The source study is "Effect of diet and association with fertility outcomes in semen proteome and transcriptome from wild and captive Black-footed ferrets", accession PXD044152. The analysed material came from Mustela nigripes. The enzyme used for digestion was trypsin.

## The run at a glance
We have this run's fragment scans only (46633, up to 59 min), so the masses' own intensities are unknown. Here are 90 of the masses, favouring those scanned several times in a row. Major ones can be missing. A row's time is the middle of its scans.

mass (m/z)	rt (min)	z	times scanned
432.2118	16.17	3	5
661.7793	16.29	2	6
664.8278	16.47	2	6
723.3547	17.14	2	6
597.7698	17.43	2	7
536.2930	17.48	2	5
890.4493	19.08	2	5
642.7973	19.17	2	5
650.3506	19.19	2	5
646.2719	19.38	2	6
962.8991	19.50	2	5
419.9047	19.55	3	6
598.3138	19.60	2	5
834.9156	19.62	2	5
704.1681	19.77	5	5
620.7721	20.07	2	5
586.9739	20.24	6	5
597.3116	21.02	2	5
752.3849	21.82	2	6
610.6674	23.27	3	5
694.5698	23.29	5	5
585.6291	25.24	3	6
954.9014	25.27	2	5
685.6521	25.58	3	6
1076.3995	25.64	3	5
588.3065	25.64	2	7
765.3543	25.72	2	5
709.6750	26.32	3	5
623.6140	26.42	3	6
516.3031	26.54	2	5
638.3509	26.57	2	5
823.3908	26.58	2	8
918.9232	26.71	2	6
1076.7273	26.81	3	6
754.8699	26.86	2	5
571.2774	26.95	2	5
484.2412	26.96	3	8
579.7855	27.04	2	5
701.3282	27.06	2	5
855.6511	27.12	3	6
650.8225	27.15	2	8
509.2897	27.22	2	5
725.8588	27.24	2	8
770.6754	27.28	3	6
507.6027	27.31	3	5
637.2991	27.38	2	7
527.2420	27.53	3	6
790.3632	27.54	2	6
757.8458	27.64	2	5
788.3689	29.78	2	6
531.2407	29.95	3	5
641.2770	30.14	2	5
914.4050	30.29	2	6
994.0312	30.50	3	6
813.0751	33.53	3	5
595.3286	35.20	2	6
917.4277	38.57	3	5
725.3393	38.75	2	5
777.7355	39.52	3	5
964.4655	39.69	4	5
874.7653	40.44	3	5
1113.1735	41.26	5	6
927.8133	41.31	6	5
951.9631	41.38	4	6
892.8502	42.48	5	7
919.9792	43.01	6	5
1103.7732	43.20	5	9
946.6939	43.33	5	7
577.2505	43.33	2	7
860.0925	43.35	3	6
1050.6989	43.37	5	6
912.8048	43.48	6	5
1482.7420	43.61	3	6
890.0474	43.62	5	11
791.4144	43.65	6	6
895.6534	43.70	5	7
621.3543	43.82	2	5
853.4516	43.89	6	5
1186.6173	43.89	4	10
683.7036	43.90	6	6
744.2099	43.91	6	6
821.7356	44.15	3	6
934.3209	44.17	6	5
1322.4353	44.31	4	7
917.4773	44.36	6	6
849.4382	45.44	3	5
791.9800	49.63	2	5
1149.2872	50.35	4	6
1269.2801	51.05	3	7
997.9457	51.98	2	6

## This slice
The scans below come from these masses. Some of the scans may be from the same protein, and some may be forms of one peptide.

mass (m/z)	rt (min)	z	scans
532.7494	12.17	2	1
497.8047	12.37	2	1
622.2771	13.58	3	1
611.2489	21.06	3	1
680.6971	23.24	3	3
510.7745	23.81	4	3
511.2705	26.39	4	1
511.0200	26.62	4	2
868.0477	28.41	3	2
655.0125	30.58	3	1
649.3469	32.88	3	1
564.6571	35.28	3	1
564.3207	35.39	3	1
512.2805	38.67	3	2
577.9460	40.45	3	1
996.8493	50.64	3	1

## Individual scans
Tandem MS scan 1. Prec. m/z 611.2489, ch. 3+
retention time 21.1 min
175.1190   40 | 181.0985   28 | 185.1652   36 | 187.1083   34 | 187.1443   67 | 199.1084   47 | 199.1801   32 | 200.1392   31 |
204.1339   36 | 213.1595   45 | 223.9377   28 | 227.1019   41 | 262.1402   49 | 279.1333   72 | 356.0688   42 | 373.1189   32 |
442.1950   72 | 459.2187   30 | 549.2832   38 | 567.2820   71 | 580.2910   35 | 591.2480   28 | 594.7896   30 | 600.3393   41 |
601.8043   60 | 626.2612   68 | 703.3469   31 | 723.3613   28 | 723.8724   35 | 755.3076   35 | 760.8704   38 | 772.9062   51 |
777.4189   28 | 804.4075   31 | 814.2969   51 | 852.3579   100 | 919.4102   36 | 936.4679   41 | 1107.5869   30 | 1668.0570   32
Proposed peptide: ESKDPC[+57.0215]DFPEFC[+57.0215]DGK picked at isotope +1
Probability: 0.90
Fragment matches:
y2-NH3	187.1083
y2	204.1339
b5²⁺	279.1333
DPC[+57.0215] internal	373.1189
b4-H2O	442.1950
y5	626.2612
y6	755.3076
b13²⁺	814.2969
y7	852.3579

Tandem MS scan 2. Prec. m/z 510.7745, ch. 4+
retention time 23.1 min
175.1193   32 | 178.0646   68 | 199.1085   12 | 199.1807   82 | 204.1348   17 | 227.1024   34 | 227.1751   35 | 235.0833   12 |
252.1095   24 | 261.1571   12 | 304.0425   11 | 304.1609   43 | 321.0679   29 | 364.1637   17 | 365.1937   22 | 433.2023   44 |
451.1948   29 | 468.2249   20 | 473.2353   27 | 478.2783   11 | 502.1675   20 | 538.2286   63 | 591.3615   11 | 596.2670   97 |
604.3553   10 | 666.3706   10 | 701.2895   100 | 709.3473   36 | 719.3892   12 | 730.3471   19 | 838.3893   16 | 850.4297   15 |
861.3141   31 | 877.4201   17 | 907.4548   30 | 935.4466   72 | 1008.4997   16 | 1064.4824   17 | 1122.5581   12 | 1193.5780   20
Proposed peptide: LLNHLGTVKEPEIYEER
Probability: 0.99
Fragment matches:
y1	175.1193
EP-CO internal	199.1085
a2	199.1807
EP internal	227.1024
b2	227.1751
NH internal	252.1095
y2	304.1609
LNH internal	365.1937
y3	433.2023
y7²⁺	468.2249
b4	478.2783
b5	591.3615
y4	596.2670
b12²⁺	666.3706
y5	709.3473
y6	838.3893
y14²⁺	850.4297
y15²⁺	907.4548
y7	935.4466
y8	1064.4824

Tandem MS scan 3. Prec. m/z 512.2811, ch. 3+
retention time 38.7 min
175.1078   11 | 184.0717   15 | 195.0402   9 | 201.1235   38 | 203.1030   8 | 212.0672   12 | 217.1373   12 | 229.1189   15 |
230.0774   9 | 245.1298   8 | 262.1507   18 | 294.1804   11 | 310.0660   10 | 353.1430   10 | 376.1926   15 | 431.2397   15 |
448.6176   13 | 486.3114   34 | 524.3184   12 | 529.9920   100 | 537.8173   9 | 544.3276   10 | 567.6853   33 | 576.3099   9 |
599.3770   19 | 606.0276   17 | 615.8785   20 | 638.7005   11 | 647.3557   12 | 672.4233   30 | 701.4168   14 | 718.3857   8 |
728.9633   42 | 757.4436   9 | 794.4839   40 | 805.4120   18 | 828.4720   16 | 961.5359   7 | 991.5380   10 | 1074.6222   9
Proposed peptide: TTLDLYANVIHFK
Probability: 0.90
Fragment matches:
a2	175.1078
b2	203.1030
y2	294.1804
y3	431.2397
y4	544.3276
y6	757.4436
y7	828.4720
y8	991.5380

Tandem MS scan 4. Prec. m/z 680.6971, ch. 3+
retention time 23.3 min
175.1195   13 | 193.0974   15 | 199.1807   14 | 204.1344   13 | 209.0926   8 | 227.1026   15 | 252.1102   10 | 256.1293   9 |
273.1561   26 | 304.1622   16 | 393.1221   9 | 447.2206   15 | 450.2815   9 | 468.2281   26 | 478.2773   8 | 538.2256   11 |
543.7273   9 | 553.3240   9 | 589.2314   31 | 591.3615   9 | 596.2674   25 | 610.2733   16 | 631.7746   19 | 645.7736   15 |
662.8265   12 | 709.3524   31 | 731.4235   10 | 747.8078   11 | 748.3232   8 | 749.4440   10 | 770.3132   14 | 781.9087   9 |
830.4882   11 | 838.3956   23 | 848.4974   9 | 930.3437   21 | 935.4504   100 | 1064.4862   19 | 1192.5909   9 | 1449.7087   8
Same neutral mass as scan 2, in a different charge state and at about the same time. The peaks in common include scan 2's y1, y2, y4, y5, y6, y7, y7²⁺ and y8.
Proposed peptide: LLNHLGTVKEPEIYEER
Probability: 0.99
Fragment matches:
y1	175.1195
a2	199.1807
EP-H2O internal	209.0926
EP internal	227.1026
NH internal	252.1102
y2	304.1622
a4	450.2815
y7²⁺	468.2281
b4	478.2773
b10²⁺	553.3240
b5	591.3615
y4	596.2674
y5	709.3524
b7-H2O	731.4235
y13²⁺	781.9087
b8-H2O	830.4882
y6	838.3956
b8	848.4974
y7	935.4504
y8	1064.4862
y9	1192.5909
y12	1449.7087

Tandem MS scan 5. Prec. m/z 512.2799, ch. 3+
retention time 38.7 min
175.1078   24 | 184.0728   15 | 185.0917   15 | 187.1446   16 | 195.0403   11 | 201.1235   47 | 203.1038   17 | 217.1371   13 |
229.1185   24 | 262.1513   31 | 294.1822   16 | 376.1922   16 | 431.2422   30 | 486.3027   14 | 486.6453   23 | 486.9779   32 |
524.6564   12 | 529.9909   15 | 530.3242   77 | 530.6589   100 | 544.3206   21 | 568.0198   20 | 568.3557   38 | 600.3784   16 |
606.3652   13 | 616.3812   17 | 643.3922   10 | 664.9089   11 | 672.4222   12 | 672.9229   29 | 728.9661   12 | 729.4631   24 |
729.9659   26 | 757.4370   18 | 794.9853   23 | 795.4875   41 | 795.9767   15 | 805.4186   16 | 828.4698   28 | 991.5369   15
The same precursor as scan 3 and at about the same time. Shared peaks include that scan's b2, y2, y3, y4, y6, y7 and y8.
Proposed peptide: TTLDLYANVIHFK
Probability: 0.99
Fragment matches:
a2	175.1078
b2-H2O	185.0917
b2	203.1038
y2	294.1822
y3	431.2422
y4	544.3206
y5	643.3922
y6	757.4370
y7	828.4698
y8	991.5369

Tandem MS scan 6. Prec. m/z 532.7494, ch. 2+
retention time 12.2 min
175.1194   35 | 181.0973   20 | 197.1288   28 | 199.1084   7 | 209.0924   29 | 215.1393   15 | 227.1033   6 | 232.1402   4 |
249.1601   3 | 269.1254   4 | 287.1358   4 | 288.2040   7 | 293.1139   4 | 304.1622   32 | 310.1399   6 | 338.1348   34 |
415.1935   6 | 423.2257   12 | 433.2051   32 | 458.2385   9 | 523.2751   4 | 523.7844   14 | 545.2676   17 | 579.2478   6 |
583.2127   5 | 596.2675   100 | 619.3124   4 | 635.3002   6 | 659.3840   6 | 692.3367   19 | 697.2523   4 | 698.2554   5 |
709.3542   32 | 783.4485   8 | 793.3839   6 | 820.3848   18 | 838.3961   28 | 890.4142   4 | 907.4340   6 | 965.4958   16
Relative to scan 2, the neutral mass is about 975.58 Da lighter. Shared peaks include that scan's y1, y2, y3, y4, y5 and y6.
Proposed peptide: EPEIYEER
Probability: 0.99
Fragment matches:
y1	175.1194
a2	199.1084
b2-H2O	209.0924
b2	227.1033
y2-NH3	287.1358
YE internal	293.1139
y2	304.1622
b3-H2O	338.1348
y3-H2O	415.1935
y3	433.2051
y4-NH3	579.2478
y4	596.2675
y5	709.3542
y6-H2O	820.3848
y6	838.3961

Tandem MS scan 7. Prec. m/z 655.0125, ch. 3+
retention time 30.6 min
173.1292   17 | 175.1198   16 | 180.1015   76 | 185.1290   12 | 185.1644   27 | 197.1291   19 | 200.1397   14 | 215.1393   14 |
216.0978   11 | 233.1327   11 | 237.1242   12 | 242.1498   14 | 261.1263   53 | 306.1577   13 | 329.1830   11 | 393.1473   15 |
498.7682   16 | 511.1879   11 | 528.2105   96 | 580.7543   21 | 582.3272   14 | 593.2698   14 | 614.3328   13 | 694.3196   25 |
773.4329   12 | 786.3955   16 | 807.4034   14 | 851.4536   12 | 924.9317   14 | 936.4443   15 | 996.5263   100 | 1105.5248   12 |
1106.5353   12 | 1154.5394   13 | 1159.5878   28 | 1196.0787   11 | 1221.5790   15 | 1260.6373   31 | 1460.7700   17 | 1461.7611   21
Proposed peptide: IM[+15.9949]LQSLTYPERPPLC[+57.0215]K picked at isotope +1
Probability: 0.90
Fragment matches:
b2-CH4SO	197.1291
a2	233.1327
b2	261.1263
LQS internal	329.1830
y8²⁺	498.7682
y5	614.3328
y14²⁺	851.4536
y8	996.5263
y9	1159.5878
y10	1260.6373

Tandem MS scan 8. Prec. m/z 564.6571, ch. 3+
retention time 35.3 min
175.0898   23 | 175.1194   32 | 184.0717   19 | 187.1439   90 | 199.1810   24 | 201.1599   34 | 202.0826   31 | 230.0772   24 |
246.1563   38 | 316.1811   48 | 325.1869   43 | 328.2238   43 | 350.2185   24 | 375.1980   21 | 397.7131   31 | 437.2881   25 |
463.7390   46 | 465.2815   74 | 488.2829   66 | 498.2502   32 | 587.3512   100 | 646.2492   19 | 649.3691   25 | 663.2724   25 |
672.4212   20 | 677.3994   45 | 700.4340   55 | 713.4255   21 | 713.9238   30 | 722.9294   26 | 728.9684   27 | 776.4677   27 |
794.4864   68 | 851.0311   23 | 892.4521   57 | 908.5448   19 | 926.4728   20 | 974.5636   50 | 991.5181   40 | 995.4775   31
Proposed peptide: LLAEHDVNVLVLEAR picked at isotope +1
Probability: 0.99
Fragment matches:
y1	175.1194
a2	199.1810
y2	246.1563
y3	375.1980
y4	488.2829
y5	587.3512
y6	700.4340
b8	892.4521
b9	991.5181

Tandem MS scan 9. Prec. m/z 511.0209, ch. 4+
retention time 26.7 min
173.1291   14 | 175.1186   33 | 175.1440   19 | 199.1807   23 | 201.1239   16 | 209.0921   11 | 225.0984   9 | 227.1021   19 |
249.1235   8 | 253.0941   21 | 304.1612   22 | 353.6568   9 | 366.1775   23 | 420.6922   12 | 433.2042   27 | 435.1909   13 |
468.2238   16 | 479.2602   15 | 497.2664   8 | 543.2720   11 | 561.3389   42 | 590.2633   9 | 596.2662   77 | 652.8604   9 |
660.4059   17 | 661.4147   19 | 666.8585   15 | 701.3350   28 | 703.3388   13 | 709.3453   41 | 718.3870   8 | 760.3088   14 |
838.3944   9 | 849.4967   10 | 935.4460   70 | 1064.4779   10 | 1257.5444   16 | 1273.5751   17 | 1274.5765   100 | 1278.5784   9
Compared with scan 4, the neutral mass is about 0.99 Da heavier. Shared peaks include scan 4's y1, y2, y4, y5, y6, y7, y7²⁺ and y8. Shifted by that mass: scan 4's b4 to 479.2602.
Proposed peptide: LLN[+0.9840]HLGTVKEPEIYEER
Probability: 0.95
Fragment matches:
TV-CO internal	173.1291
y1	175.1186
a2	199.1807
TV internal	201.1239
EP-H2O internal	209.0921
N[+0.9840]H-CO internal	225.0984
EP internal	227.1021
N[+0.9840]H internal	253.0941
y2	304.1612
LN[+0.9840]H internal	366.1775
y3	433.2042
y7²⁺	468.2238
b4	479.2602
y4	596.2662
b12²⁺	666.8585
y5	709.3453
y6	838.3944
y7	935.4460
y8	1064.4779

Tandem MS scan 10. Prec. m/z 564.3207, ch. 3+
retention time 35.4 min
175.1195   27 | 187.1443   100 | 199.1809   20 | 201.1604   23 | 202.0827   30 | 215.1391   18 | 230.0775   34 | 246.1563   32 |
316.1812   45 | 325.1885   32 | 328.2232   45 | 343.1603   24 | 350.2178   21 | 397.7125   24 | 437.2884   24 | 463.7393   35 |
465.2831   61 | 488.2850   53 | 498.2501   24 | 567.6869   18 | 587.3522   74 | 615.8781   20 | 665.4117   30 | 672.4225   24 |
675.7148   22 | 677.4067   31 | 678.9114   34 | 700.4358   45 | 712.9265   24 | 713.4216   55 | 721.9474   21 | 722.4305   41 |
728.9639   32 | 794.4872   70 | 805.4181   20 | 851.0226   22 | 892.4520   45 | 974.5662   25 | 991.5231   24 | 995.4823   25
Proposed peptide: LLAEHDVNVLVLEAR
Probability: 0.90
Fragment matches:
y1	175.1195
a2	199.1809
y2	246.1563
y4	488.2850
y5	587.3522
y6	700.4358
b8	892.4520
b9	991.5231

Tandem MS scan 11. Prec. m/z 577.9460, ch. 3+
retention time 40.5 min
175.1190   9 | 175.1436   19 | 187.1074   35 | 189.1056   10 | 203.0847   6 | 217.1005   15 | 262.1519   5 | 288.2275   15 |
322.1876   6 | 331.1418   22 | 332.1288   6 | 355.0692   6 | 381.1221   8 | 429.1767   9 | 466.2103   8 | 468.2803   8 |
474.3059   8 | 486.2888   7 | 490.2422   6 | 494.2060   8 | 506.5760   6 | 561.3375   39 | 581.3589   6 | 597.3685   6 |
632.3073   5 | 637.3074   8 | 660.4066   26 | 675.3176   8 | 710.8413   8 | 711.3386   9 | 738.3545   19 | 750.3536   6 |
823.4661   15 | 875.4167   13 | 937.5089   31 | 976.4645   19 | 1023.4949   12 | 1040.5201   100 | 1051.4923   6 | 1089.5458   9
Proposed peptide: DVPAMEITHTFWER
Probability: 0.99
Fragment matches:
y1	175.1190
a2	187.1074
AME internal	332.1288
y3	490.2422
y12³⁺	506.5760
y4	637.3074
y10²⁺	675.3176
y11²⁺	710.8413
y11²⁺+i	711.3386
y5	738.3545
y12-H2O²⁺	750.3536
y6	875.4167
y7	976.4645
y8	1089.5458

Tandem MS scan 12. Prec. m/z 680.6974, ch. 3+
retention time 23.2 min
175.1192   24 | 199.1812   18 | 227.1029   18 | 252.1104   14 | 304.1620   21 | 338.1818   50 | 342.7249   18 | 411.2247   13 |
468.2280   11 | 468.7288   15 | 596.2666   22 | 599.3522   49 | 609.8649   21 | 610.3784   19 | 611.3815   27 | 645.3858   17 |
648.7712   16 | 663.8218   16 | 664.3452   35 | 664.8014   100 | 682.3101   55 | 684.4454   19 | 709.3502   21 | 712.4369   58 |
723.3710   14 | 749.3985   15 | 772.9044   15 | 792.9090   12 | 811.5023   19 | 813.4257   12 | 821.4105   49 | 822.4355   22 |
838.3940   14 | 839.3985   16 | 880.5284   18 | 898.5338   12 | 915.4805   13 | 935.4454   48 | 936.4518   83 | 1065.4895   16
Same precursor as scan 4 and at about the same time. Shared peaks include scan 4's y1, y2, y4, y5, y6, y7 and y7²⁺.
Proposed peptide: LLNHLGTVKEPEIYEER
Probability: 0.90
Fragment matches:
y1	175.1192
a2	199.1812
y2	304.1620
y7²⁺	468.2280
y4	596.2666
y5	709.3502
y13-H2O²⁺	772.9044
y6	838.3940
y7	935.4454

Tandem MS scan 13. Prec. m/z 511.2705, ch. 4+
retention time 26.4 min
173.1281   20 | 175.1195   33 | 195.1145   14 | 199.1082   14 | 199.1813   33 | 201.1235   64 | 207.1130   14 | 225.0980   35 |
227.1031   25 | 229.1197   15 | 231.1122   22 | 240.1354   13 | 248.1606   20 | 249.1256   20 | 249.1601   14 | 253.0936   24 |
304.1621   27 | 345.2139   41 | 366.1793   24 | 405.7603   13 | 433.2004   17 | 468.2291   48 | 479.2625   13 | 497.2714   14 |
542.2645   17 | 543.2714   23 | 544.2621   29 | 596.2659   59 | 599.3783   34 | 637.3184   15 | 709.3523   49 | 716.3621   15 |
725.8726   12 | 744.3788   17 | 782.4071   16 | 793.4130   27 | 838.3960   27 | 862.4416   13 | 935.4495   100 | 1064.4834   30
Proposed peptide: LLN[+0.9840]HLGTVKEPEIYEER picked at isotope +1
Probability: 0.90
Fragment matches:
TV-CO internal	173.1281
y1	175.1195
EP-CO internal	199.1082
a2	199.1813
TV internal	201.1235
N[+0.9840]H-CO internal	225.0980
EP internal	227.1031
LN[+0.9840] internal	229.1197
b4²⁺	240.1354
N[+0.9840]H internal	253.0936
y2	304.1621
LN[+0.9840]H internal	366.1793
y3	433.2004
y7²⁺	468.2291
b4	479.2625
y4	596.2659
y5	709.3523
y12-H2O²⁺	716.3621
y6	838.3960
y7	935.4495
y8	1064.4834

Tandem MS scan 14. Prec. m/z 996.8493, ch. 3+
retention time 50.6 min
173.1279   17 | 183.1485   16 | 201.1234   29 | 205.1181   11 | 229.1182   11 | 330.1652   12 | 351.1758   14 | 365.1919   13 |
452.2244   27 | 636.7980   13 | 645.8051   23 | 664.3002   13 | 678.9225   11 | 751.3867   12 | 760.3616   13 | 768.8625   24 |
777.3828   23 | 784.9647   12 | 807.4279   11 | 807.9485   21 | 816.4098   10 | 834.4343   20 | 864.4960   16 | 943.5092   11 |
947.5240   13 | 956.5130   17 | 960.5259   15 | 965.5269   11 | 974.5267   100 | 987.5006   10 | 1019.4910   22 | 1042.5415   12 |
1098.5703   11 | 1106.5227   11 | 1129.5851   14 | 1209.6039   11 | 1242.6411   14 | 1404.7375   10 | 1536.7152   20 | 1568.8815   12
Proposed peptide: NVHTPDIGGQSTTLDIIQDIINHISTVS
Probability: 0.90
Fragment matches:
y2	205.1181
TLD internal	330.1652
b3	351.1758
INH internal	365.1919
b4	452.2244
b13-H2O²⁺	645.8051
b6	664.3002
b7-NH3	760.3616
b15²⁺	768.8625
b7	777.3828
y9-H2O	965.5269
b10	1019.4910
y10	1098.5703
b11	1106.5227
y11-NH3	1209.6039
b15	1536.7152

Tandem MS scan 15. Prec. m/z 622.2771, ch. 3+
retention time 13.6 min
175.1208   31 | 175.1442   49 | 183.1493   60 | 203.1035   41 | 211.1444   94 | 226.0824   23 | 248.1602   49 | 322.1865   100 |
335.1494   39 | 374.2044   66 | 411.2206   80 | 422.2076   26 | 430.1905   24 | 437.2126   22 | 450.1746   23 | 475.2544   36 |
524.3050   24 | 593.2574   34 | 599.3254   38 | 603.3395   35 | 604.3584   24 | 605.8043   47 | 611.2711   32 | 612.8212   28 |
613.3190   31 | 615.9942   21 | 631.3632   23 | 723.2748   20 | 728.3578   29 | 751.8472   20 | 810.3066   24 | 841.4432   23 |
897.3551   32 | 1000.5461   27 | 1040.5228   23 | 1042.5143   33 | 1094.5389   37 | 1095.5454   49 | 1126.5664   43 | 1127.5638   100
Proposed peptide: ENTEGEYSNLEHESVK
Probability: 0.90
Fragment matches:
b2-H2O	226.0824
y5	599.3254
y6	728.3578
y13-H2O²⁺	751.8472
y7	841.4432
y9	1042.5143

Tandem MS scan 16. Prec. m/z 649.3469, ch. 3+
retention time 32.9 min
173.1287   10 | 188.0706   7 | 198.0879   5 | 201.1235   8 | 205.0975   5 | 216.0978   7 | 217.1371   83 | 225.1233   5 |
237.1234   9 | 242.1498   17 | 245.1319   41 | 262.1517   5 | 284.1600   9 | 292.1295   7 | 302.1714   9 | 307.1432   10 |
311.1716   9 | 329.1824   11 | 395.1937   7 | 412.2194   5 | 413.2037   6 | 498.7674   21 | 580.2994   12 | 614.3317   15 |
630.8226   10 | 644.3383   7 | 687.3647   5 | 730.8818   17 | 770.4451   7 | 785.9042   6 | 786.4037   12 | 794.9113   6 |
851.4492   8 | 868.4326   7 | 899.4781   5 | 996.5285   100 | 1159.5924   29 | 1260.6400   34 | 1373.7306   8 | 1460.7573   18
Proposed peptide: IMLQSLTYPERPPLC[+57.0215]K
Probability: 0.99
Fragment matches:
SL-CO internal	173.1287
QS-H2O internal	198.0879
SL internal	201.1235
QS internal	216.0978
a2	217.1371
LQ internal	242.1498
b2	245.1319
SLT-H2O internal	284.1600
SLT internal	302.1714
y2	307.1432
LQS-H2O internal	311.1716
LQS internal	329.1824
y8²⁺	498.7674
y9²⁺	580.2994
y5	614.3317
y10²⁺	630.8226
y11²⁺	687.3647
y12²⁺	730.8818
y13-H2O²⁺	785.9042
y13-NH3²⁺	786.4037
y13²⁺	794.9113
y14²⁺	851.4492
y7	899.4781
y8	996.5285
y9	1159.5924
y10	1260.6400
y11	1373.7306
y12	1460.7573

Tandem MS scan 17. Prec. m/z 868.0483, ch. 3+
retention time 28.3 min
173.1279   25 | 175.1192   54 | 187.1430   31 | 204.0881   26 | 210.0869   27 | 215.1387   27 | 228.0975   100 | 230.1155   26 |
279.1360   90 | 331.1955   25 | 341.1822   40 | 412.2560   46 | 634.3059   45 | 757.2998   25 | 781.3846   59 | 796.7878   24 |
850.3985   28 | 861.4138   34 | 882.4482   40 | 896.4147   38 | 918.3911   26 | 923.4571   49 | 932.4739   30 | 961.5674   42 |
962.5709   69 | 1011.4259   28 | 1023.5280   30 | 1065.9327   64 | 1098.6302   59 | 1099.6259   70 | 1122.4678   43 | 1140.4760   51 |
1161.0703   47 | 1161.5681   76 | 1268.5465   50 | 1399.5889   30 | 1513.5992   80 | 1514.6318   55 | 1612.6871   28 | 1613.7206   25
Proposed peptide: GSTLLC[+57.0215]TQEVNMQEDDFGNC[+57.0215]KR
Probability: 0.99
Fragment matches:
y1	175.1192
TL-CO internal	187.1430
TL internal	215.1387
b3-H2O	228.0975
TQ internal	230.1155
b4-H2O	341.1822
y5	634.3059
y12²⁺	757.2998
y6	781.3846
b8	861.4138
y7	896.4147
y8	1011.4259
y17²⁺	1065.9327
y18²⁺	1122.4678
y9	1140.4760
y10	1268.5465
y11	1399.5889
y12	1513.5992
y13	1612.6871

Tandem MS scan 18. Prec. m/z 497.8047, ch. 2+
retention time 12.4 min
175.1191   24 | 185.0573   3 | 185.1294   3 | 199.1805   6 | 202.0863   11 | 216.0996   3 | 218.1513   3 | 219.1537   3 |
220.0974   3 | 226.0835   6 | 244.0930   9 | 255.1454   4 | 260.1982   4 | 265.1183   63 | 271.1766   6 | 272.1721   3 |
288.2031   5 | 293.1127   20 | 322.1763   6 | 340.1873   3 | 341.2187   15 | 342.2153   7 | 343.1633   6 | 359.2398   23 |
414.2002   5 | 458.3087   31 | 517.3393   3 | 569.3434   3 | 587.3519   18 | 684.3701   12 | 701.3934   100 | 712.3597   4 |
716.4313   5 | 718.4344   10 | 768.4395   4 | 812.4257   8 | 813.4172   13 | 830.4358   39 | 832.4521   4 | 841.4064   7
Proposed peptide: LLNHLGTVK
Probability: 0.90
Fragment matches:
a2	199.1805
b3	341.2187
y5	517.3393
y7	768.4395

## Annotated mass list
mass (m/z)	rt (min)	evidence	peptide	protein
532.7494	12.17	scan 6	EPEIYEER	LIPI
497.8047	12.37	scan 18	LLNHLGTVK	LIPI
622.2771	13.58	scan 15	ENTEGEYSNLEHESVK	Isocitrate dehydrogenase [NAD] subunit gamma, mitochondrial-like (A0A8U0NTF0)
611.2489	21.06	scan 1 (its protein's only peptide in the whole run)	ESKDPC[+57.0215]DFPEFC[+57.0215]DGK picked at isotope +1	A disintegrin and metallopeptidase domain 3-like isoform X1 (A0A8U0T708) (rests on one peptide)
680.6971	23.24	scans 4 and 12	LLNHLGTVKEPEIYEER	LIPI
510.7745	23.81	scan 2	LLNHLGTVKEPEIYEER	LIPI
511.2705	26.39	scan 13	LLN[+0.9840]HLGTVKEPEIYEER picked at isotope +1	LIPI
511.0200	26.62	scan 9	LLN[+0.9840]HLGTVKEPEIYEER	LIPI
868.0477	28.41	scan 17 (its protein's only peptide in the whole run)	GSTLLC[+57.0215]TQEVNMQEDDFGNC[+57.0215]KR	A disintegrin and metallopeptidase domain 3-like isoform X1 (A0A8U0T708) (rests on one peptide)
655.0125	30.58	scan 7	IM[+15.9949]LQSLTYPERPPLC[+57.0215]K picked at isotope +1	LIPI
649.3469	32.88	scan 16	IMLQSLTYPERPPLC[+57.0215]K	LIPI
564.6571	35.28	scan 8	LLAEHDVNVLVLEAR picked at isotope +1	Amine oxidase (A0A8U0MU32)
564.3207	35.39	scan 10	LLAEHDVNVLVLEAR	Amine oxidase (A0A8U0MU32)
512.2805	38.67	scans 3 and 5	TTLDLYANVIHFK	Isocitrate dehydrogenase [NAD] subunit gamma, mitochondrial-like (A0A8U0NTF0)
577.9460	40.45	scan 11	DVPAMEITHTFWER	Amine oxidase (A0A8U0MU32)
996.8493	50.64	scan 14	NVHTPDIGGQSTTLDIIQDIINHISTVS	Isocitrate dehydrogenase [NAD] subunit gamma, mitochondrial-like (A0A8U0NTF0)

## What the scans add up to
- Scans 1 and 17: 2 peptides of A disintegrin and metallopeptidase domain 3-like isoform X1 (LOC101673184, A0A8U0T708, Mustela putorius). These scans cover residues 458-472 and 517-538 of its 742 residues.
- Scans 2, 4, 6, 7, 9, 12, 13, 16 and 18: 4 peptides of Lipase member I isoform X1 (LIPI, A0A8U0SJR8, Mustela putorius). These scans cover residues 314-330 and 377-392 of its 415 residues.
- Scans 3, 5, 14 and 15: 3 peptides of Isocitrate dehydrogenase [NAD] subunit gamma, mitochondrial-like (LOC101674496, A0A8U0NTF0, Mustela putorius). These scans cover residues 139-151, 170-185 and 362-389 of its 389 residues.
- Scans 8, 10 and 11: 2 peptides of Amine oxidase (LOC101673386, A0A8U0MU32, Mustela putorius). These scans cover residues 447-461 and 896-909 of its 943 residues.